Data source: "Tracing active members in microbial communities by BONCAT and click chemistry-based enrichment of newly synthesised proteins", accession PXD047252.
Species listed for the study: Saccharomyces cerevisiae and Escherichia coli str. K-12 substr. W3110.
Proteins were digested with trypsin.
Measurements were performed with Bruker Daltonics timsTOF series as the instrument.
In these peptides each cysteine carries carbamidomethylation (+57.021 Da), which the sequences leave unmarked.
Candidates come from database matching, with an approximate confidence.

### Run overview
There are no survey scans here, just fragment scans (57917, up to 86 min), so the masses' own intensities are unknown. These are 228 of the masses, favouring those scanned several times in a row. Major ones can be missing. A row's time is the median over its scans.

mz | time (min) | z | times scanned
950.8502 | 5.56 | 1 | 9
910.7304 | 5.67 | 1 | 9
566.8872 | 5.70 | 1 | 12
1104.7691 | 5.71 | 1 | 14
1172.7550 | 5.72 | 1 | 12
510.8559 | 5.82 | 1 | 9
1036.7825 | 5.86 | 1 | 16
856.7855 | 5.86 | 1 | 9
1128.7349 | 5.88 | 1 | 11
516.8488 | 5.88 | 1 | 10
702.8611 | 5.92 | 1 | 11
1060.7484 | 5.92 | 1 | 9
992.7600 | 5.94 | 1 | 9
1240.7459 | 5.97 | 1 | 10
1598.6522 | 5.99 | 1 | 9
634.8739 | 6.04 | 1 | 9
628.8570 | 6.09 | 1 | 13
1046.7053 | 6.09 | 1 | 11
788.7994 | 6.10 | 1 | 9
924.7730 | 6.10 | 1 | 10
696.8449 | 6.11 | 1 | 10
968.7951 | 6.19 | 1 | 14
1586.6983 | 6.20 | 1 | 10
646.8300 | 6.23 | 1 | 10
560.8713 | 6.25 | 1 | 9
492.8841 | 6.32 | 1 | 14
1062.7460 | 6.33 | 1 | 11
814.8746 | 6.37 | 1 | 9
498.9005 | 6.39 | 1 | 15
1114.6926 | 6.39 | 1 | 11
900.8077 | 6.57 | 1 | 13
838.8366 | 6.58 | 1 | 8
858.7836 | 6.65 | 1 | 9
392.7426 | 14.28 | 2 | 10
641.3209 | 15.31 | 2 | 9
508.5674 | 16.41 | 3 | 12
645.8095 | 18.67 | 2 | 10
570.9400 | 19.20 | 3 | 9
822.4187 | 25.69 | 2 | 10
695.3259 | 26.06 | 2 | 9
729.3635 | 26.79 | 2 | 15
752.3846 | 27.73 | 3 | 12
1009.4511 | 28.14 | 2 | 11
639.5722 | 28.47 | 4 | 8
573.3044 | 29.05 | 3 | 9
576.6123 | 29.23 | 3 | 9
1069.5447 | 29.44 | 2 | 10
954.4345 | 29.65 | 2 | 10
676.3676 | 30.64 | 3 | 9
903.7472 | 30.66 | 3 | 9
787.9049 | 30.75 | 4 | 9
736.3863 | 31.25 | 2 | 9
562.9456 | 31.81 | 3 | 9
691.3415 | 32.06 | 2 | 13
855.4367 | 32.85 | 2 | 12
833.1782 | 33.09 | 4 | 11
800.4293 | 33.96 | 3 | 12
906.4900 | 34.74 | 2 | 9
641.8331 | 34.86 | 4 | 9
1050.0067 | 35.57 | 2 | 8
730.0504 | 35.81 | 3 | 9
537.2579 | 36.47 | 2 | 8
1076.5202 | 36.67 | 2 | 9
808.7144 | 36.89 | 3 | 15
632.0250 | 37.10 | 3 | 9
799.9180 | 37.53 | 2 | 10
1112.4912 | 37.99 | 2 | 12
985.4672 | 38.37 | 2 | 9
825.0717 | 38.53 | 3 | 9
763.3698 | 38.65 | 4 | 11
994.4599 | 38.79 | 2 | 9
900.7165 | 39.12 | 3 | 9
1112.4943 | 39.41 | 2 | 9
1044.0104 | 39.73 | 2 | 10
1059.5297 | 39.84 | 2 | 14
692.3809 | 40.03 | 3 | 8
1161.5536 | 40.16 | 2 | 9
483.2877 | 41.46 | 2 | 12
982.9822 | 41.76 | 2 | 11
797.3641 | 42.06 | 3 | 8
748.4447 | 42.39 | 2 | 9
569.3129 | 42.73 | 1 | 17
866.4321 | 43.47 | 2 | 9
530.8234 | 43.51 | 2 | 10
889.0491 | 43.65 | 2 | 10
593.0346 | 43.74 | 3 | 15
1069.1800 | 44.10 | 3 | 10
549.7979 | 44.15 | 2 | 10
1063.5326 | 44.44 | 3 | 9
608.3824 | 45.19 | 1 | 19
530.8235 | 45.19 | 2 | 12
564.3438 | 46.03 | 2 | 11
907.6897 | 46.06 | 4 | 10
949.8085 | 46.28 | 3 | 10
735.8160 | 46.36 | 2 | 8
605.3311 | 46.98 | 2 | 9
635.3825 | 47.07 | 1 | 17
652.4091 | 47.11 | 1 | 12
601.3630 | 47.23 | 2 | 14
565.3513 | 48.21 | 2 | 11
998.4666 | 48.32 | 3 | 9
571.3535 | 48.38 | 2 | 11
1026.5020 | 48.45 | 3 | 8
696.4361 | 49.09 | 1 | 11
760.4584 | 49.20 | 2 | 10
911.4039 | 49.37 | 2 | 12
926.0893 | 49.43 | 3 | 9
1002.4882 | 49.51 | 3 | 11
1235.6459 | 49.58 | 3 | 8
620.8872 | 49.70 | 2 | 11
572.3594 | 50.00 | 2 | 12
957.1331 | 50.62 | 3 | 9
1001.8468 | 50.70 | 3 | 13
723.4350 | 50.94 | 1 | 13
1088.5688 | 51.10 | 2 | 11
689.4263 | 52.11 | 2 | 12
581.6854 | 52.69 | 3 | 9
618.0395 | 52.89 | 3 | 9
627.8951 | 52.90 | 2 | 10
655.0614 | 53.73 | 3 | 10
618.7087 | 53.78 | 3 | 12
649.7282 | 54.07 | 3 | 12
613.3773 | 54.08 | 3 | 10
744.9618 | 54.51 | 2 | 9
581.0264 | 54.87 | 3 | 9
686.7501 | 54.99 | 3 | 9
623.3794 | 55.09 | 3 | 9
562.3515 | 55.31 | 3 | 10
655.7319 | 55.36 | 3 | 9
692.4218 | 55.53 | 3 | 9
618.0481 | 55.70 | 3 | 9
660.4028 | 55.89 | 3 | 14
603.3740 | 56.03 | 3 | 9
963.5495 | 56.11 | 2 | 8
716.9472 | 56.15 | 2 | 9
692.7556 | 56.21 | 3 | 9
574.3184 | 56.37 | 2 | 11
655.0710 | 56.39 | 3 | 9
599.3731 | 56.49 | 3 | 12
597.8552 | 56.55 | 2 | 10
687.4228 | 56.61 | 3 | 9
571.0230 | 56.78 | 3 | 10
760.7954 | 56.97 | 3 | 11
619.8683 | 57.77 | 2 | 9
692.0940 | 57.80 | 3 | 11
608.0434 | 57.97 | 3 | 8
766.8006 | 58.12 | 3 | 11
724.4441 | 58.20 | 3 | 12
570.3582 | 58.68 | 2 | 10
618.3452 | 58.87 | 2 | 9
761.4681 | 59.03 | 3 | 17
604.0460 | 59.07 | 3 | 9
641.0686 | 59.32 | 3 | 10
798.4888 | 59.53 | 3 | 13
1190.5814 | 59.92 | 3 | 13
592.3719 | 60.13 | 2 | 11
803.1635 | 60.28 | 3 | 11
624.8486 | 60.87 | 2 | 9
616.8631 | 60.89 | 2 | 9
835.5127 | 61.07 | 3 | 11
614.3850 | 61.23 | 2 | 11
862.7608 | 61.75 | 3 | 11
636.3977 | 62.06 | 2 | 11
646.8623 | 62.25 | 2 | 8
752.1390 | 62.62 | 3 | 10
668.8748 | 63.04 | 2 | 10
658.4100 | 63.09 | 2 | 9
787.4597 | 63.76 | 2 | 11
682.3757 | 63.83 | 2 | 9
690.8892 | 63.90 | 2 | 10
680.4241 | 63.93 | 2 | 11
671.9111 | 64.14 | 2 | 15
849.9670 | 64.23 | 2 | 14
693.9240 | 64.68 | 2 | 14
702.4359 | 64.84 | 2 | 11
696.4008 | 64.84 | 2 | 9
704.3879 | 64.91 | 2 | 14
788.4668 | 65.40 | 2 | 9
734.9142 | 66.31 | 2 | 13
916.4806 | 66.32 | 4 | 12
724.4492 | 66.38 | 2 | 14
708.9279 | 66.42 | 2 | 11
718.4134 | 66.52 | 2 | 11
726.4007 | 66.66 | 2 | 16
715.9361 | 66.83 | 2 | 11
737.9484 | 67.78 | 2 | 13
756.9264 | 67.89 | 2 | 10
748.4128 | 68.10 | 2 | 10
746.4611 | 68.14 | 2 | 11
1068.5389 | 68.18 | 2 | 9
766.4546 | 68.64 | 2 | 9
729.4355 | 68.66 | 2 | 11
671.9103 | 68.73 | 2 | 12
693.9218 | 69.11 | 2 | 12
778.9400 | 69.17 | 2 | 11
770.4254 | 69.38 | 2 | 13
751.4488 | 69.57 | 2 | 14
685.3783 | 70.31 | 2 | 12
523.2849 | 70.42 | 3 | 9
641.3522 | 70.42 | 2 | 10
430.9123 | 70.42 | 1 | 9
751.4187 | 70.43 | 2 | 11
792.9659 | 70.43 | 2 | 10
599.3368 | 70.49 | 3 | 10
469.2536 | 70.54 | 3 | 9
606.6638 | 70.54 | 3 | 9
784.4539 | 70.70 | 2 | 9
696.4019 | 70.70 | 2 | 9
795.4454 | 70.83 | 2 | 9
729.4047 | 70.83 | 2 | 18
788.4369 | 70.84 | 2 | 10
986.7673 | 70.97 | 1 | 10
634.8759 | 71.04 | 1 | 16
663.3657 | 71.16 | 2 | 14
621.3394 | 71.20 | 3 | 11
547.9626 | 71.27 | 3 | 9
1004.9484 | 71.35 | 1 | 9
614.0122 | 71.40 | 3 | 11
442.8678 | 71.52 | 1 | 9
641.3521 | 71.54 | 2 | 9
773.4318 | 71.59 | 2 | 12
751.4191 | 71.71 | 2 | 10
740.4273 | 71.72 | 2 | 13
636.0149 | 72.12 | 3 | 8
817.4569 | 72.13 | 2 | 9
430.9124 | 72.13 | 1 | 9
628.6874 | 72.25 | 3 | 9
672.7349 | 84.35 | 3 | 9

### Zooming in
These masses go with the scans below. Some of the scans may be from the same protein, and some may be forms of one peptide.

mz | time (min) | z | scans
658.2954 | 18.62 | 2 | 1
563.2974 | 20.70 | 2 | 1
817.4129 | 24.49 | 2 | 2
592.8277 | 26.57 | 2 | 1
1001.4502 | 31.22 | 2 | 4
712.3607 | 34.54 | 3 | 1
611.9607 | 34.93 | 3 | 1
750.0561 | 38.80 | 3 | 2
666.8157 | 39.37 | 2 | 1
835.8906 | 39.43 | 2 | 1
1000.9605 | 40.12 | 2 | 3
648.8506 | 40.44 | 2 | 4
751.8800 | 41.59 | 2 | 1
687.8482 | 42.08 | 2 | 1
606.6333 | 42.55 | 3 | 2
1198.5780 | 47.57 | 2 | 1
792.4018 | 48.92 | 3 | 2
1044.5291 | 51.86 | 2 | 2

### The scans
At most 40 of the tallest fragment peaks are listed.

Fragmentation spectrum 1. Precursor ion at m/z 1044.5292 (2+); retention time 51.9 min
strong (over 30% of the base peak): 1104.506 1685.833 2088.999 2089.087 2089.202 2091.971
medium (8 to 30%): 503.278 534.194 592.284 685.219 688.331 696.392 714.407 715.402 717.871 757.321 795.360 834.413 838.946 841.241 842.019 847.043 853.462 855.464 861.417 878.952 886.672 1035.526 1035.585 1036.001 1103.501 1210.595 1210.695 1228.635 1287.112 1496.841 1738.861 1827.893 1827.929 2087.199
Hits: not identified

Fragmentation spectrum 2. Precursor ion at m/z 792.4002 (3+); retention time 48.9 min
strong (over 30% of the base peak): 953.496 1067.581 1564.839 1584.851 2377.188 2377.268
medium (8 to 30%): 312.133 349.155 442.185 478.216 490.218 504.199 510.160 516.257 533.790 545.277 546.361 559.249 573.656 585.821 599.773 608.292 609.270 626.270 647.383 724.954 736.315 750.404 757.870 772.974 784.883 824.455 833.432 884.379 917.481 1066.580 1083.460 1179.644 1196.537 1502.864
Hits:
#1 RGFEMDFAELLLEDYKASLK: 90%
Source protein: Glutamate decarboxylase alpha (gadA, P58228) (or a close relative)
Annotated peaks: b7++ = 442.185, y9++ = 533.790, y5 = 546.361, b6 = 736.315, y7 = 824.455, y8 = 953.496, y9 = 1066.580, b9 = 1083.460, y10 = 1179.644, b10 = 1196.537

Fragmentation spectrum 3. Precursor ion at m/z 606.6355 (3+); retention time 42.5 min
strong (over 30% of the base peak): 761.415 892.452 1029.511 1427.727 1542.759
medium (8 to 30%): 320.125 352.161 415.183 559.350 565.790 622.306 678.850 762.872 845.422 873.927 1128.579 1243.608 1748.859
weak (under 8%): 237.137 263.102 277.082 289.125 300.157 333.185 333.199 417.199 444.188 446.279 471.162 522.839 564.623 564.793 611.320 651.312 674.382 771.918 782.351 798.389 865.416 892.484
Hits:
#1 AGFDAIDVHMSDLLTGR: 99%
Source protein: Phosphoribosylformylglycinamidine synthase (purL, P15254)
Annotated peaks: internal FD = 263.102, internal DAI = 300.157, internal GFD = 320.125, y3 = 333.185, internal DVH = 352.161, internal DAID = 415.183, b5-H2O = 444.188, internal HMSD = 471.162, y5 = 559.350, y10++ = 564.793, y11++ = 622.306, y6 = 674.382, y12++ = 678.850, y7 = 761.415, y14-H2O++ = 762.872, y15++ = 845.422, y16-NH3++ = 865.416, y16++ = 873.927, y8 = 892.452, y9 = 1029.511, y10 = 1128.579, y11 = 1243.608, y13 = 1427.727, y14 = 1542.759

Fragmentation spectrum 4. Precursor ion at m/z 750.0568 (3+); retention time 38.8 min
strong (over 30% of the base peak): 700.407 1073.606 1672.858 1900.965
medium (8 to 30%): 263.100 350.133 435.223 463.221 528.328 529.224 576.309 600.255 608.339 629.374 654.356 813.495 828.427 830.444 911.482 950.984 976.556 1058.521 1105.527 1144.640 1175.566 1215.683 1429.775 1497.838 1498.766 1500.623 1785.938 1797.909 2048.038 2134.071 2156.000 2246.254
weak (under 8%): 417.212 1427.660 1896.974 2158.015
Hits:
#1 LSFDINEDVAAPYIATGARPK: 99%
Source protein: Phosphoribosylformylglycinamidine synthase (purL, P15254)
Annotated peaks: internal FD = 263.100, internal SFD = 350.133, a4 = 435.223, b4 = 463.221, y5 = 528.328, b5 = 576.309, y12++ = 608.339, y6 = 629.374, y7 = 700.407, y8 = 813.495, y16-NH3++ = 828.427, y18++ = 950.984, y9 = 976.556, y10 = 1073.606, y11 = 1144.640, b11 = 1175.566, y12 = 1215.683, y14 = 1429.775, y16 = 1672.858, y17 = 1785.938, y18 = 1900.965, y19 = 2048.038

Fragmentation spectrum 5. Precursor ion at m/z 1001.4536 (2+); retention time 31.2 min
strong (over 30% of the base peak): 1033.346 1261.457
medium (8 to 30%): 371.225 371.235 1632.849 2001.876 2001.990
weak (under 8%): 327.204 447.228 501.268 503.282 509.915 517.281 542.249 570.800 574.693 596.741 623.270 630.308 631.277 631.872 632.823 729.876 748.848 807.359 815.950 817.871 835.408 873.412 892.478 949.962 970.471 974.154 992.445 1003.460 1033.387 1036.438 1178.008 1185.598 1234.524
Hits: no reliable match

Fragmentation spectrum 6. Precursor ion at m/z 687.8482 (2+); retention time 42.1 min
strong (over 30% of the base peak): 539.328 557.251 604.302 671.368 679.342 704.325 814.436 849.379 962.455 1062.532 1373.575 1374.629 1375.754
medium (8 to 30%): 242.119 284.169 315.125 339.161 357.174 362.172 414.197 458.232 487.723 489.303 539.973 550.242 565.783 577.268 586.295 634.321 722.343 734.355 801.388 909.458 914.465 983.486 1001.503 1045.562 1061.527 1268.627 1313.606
Hits:
#1 VFDVNEPLSQIN: 85%
#2 something else: 15%
Source protein: Putative monooxygenase YdhR (ydhR, P0ACX3)
Annotated peaks: y3-NH3 = 357.174, b3 = 362.172, y6 = 671.368, precursor-NH3++ = 679.342, b6 = 704.325, b7 = 801.388, b8 = 914.465, b9-H2O = 983.486, b9 = 1001.503

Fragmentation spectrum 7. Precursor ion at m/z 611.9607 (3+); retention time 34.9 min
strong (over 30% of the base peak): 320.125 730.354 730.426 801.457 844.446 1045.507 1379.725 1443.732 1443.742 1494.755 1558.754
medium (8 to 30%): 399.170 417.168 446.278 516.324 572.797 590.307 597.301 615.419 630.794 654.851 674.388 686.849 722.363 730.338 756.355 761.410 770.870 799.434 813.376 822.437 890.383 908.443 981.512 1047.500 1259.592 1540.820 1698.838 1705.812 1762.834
Relative to scan 3, this peptide measures about 15.98 Da heavier. The peaks in common include that scan's y6 and y7. Moved by the same mass, divided by the ion's charge: that scan's y8 to 908.443, y9 to 1045.507, y11 to 1259.592, y12++ to 686.849, y13 to 1443.732.
Hits:
#1 AGFDAIDVHM[Oxidation]SDLLTGR: 99%
Source protein: Phosphoribosylformylglycinamidine synthase (purL, P15254)
Annotated peaks: internal GFD = 320.125, y4 = 446.278, y10++ = 572.797, y12-CH4SO++ = 654.851, y6 = 674.388, y12++ = 686.849, y13++ = 722.363, y7 = 761.410, y14-H2O++ = 770.870, y8-CH4SO = 844.446, y8 = 908.443, y9-CH4SO = 981.512, y9 = 1045.507, y11 = 1259.592, y13-CH4SO = 1379.725, y13 = 1443.732, y14-CH4SO = 1494.755, y14 = 1558.754, y16-CH4SO = 1698.838, y15 = 1705.812, y16 = 1762.834

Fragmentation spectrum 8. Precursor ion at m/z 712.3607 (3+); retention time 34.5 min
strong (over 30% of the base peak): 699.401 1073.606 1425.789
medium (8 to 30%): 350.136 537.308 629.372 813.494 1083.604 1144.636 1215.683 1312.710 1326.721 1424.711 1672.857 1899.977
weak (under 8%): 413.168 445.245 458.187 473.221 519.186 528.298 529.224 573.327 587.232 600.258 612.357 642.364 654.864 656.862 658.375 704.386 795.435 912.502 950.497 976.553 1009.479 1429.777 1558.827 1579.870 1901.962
Against scan 4, this peptide measures about 113.09 Da lighter. Shared peaks include scan 4's y6, y8, y9, y10, y11, y12, y14 and y16. Moved by the same mass: scan 4's b4 to 350.136 (b3 here).
Hits:
#1 SFDINEDVAAPYIATGARPK: 99%
Source protein: Phosphoribosylformylglycinamidine synthase (purL, P15254)
Annotated peaks: b3 = 350.136, internal APYI = 445.245, internal NEDV = 458.187, y10-H2O++ = 528.298, y10++ = 537.308, y6 = 629.372, y8 = 813.494, y9 = 976.553, y10 = 1073.606, y11 = 1144.636, y12 = 1215.683, y14 = 1429.777, y15 = 1558.827, y16 = 1672.857

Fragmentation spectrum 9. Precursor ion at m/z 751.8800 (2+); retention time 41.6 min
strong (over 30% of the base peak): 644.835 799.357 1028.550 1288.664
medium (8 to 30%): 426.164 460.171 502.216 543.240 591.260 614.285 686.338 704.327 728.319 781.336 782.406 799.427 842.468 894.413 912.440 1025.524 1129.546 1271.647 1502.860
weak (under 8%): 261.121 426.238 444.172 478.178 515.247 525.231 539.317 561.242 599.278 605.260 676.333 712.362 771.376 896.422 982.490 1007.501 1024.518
Compared with scan 6, this peptide measures about 128.06 Da heavier. Shared peaks include that scan's b6. Moved by the same mass: that scan's b9 to 1129.546 (b10 here), y6 to 799.427 (y7 here).
Hits:
#1 VFDVNEPLSQINQ: 70%
#2 something else: 30%
Source protein: Putative monooxygenase YdhR (ydhR, P0ACX3), if the peptide is right
Annotated peaks: y2 = 261.121, a6 = 676.333, b6 = 704.327, y7-NH3 = 782.406, y7 = 799.427, y9-H2O = 1024.518, b10 = 1129.546

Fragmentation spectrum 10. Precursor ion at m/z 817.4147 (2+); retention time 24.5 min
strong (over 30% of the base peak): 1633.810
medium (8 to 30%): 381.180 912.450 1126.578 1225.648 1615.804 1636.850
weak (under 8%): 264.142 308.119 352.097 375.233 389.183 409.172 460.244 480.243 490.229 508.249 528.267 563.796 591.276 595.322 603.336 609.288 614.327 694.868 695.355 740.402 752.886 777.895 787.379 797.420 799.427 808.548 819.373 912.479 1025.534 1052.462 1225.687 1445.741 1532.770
Hits:
#1 TSGYVTLDGHEVVTR: 99%
Source protein: Ribose import ATP-binding protein RbsA 1 (rbsA1, Q8XAW7) (or a close relative)
Annotated peaks: y3 = 375.233, b4 = 409.172, a5 = 480.243, b5-H2O = 490.229, b5 = 508.249, y10++ = 563.796, b6-H2O = 591.276, y5 = 603.336, b6 = 609.288, y12++ = 694.868, y6 = 740.402, y7 = 797.420, b8-H2O = 819.373, y8 = 912.450, y9 = 1025.534, y10 = 1126.578, y11 = 1225.648, y13 = 1445.741, y14 = 1532.770, precursor = 1633.810

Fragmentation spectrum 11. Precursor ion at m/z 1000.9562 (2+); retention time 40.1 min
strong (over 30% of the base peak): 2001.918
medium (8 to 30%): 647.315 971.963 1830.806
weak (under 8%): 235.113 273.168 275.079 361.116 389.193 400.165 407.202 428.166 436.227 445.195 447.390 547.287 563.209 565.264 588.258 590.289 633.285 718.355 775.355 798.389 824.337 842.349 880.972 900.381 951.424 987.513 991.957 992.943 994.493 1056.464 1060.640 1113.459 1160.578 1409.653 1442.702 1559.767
Hits:
#1 VACGGFSYGDVLGAGEGWAK: 99%
Source protein: Phosphoribosylformylglycinamidine synthase (purL, P15254)
Annotated peaks: internal CGG = 275.079, b5 = 445.195, y5 = 590.289, y6 = 647.315, y7 = 718.355, y16-H2O++ = 798.389, b8-H2O = 824.337, b8 = 842.349, y19++ = 951.424, y10 = 987.513, precursor-H2O++ = 991.957, b11 = 1113.459, y14 = 1409.653, y18 = 1830.806

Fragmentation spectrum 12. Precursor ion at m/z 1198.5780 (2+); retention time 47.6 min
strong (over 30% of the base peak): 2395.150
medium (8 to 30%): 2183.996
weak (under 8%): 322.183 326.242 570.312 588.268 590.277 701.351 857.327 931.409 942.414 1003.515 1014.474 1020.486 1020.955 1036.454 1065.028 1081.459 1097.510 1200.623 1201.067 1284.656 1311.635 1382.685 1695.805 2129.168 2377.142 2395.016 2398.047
Hits:
#1 VIIMDEPTDALTDTETESLFR: 90%
Source protein: Ribose import ATP-binding protein RbsA 1 (rbsA1, Q8XAW7) (or a close relative)
Annotated peaks: y2 = 322.183, b3 = 326.242, b6 = 701.351, b9 = 1014.474, y9 = 1097.510, y11 = 1311.635, y12 = 1382.685, y15 = 1695.805, y19 = 2183.996

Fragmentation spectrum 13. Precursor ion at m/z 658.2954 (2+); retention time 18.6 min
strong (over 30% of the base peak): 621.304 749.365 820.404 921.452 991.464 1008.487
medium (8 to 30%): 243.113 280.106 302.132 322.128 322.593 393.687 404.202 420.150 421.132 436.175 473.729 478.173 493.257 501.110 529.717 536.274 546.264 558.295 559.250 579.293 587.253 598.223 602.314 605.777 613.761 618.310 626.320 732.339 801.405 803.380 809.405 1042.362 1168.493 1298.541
Hits:
#1 FCSTAQQGFNR: 99%
Source protein: Dual-specificity RNA methyltransferase RlmN (rlmN, Q8XAA4)
Annotated peaks: a2 = 280.106, b4-H2O = 478.173, y4 = 493.257, y5 = 621.304, y6-NH3 = 732.339, y6 = 749.365, y7-NH3 = 803.380, y7 = 820.404, y8 = 921.452, y9-NH3 = 991.464, y9 = 1008.487

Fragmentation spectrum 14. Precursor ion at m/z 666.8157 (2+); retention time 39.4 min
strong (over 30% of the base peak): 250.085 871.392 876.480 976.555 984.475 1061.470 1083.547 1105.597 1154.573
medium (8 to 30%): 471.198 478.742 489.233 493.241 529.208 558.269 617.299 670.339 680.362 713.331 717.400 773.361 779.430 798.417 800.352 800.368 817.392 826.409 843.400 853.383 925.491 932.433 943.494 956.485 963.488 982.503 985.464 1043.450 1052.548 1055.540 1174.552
Hits:
#1 TGLEDFHALVAC: 99%
Source protein: Phosphoribosylformylglycinamidine synthase (purL, P15254)
Annotated peaks: y2 = 250.085, internal DFHA = 471.198, y6 = 670.339, b7 = 800.352, y7 = 817.392, a8 = 843.400, b8-H2O = 853.383, b8 = 871.392, y8 = 932.433, a9 = 956.485, b9 = 984.475, y9-H2O = 1043.450, y9 = 1061.470, b10 = 1083.547, b11 = 1154.573, y10 = 1174.552

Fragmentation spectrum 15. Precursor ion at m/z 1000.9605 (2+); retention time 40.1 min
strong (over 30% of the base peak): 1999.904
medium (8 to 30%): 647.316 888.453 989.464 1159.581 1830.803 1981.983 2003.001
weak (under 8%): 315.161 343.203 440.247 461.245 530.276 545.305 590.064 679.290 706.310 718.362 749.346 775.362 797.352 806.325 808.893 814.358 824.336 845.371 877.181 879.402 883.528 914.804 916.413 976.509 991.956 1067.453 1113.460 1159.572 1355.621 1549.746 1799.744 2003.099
The same precursor as scan 11 and at about the same time. The peaks in common include scan 11's b11, y6, y7 and y18.
Hits:
#1 VACGGFSYGDVLGAGEGWAK: 90%
Source protein: Phosphoribosylformylglycinamidine synthase (purL, P15254)
Annotated peaks: y4 = 461.245, y6 = 647.316, b7 = 679.290, y7 = 718.362, y8 = 775.362, b8-H2O = 824.336, y9 = 888.453, precursor-H2O++ = 991.956, b11 = 1113.460, y12 = 1159.572, y18 = 1830.803

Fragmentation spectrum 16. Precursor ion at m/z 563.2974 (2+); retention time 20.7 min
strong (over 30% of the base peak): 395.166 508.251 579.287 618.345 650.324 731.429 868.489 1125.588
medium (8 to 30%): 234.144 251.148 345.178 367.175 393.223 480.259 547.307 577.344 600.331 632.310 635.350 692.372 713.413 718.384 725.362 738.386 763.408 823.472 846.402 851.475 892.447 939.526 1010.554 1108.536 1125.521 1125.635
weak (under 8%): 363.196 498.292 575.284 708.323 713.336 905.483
Hits:
#1 DAAHLAALESK: 99%
Source protein: Phosphoribosylformylglycinamidine synthase (purL, P15254)
Annotated peaks: y2 = 234.144, internal HL = 251.148, y3-H2O = 345.178, a4 = 367.175, internal AAHL = 393.223, b4 = 395.166, b5 = 508.251, y5 = 547.307, b6 = 579.287, y6-H2O = 600.331, y6 = 618.345, b7-H2O = 632.310, b7 = 650.324, y7-H2O = 713.413, y7 = 731.429, b8 = 763.408, y8 = 868.489, b9 = 892.447, y9 = 939.526, y10 = 1010.554, precursor = 1125.588

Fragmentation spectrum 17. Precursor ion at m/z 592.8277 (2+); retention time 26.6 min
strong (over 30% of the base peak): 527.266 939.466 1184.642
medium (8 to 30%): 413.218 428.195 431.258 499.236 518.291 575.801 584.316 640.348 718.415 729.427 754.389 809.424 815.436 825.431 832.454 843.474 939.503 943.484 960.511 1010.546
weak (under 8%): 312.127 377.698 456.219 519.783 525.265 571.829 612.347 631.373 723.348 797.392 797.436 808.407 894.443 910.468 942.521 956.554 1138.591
Hits: none found

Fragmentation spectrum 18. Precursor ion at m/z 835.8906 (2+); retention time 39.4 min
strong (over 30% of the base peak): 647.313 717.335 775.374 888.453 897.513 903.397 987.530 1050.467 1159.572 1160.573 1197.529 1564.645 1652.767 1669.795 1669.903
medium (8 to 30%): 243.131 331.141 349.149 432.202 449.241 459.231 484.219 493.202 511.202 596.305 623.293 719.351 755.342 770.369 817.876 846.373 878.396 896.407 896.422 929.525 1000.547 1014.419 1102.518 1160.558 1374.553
Against scan 15, this peptide measures about 330.14 Da lighter. The peaks in common include scan 15's y6, y8, y9 and y12. Moved by the same mass: scan 15's b7 to 349.149 (b4 here).
Hits:
#1 GGFSYGDVLGAGEGWAK: 90%
Source protein: Phosphoribosylformylglycinamidine synthase (purL, P15254)
Annotated peaks: b4-H2O = 331.141, b4 = 349.149, y6 = 647.313, y15-NH3++ = 770.369, y8 = 775.374, b9-H2O = 878.396, y9 = 888.453, b9 = 896.422, y10 = 987.530, y12 = 1159.572, y12 13C = 1160.573

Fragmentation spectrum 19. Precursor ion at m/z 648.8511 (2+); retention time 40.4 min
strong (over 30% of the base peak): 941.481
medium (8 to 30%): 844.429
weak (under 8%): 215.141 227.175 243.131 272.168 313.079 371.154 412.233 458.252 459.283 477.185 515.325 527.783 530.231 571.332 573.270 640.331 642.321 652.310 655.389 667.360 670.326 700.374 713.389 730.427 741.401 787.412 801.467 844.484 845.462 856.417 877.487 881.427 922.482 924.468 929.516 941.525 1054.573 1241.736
Hits:
#1 ELIPGSELWPR: 99%
Source protein: Phosphoribosylformylglycinamidine synthase (purL, P15254)
Annotated peaks: a2 = 215.141, internal LI = 227.175, b2 = 243.131, y2 = 272.168, internal PGSE = 371.154, y3 = 458.252, y9++ = 527.783, y4 = 571.332, precursor-NH3++ = 640.331, y5 = 700.374, y6 = 787.412, y7 = 844.429, y8-NH3 = 924.468, y8 = 941.481, y9 = 1054.573

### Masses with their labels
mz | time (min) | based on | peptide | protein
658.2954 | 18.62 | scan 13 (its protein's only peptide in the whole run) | FCSTAQQGFNR | rlmN (rests on one peptide)
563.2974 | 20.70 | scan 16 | DAAHLAALESK | purL
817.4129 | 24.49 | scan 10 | TSGYVTLDGHEVVTR | rbsA1 (or a close relative)
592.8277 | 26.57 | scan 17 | unassigned | -
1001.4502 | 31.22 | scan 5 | unassigned | -
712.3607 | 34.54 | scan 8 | SFDINEDVAAPYIATGARPK | purL
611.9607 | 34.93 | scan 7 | AGFDAIDVHM[Oxidation]SDLLTGR | purL
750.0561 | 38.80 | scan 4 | LSFDINEDVAAPYIATGARPK | purL
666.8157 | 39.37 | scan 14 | TGLEDFHALVAC | purL
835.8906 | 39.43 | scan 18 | GGFSYGDVLGAGEGWAK | purL
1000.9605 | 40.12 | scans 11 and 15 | VACGGFSYGDVLGAGEGWAK | purL
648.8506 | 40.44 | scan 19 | ELIPGSELWPR | purL
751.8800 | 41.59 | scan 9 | VFDVNEPLSQINQ (uncertain) | ydhR, if the peptide is right
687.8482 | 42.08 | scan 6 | VFDVNEPLSQIN | ydhR
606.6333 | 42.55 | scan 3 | AGFDAIDVHMSDLLTGR | purL
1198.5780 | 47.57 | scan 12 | VIIMDEPTDALTDTETESLFR | rbsA1 (or a close relative)
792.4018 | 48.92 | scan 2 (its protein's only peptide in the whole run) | RGFEMDFAELLLEDYKASLK | gadA (or a close relative) (rests on one peptide)
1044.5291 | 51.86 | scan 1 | unassigned | -

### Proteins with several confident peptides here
- Scans 3, 4, 7, 8, 11, 14, 15, 16, 18 and 19: 8 peptides of Phosphoribosylformylglycinamidine synthase (purL, P15254). These scans cover residues 1021-1041, 1063-1108, 1146-1156 and 1205-1215 of its 1295 residues.
- Scans 10 and 12: 2 peptides of Ribose import ATP-binding protein RbsA 1 (rbsA1, Q8XAW7). These scans cover residues 162-182 and 305-319 of its 501 residues. Each could also come from a close relative.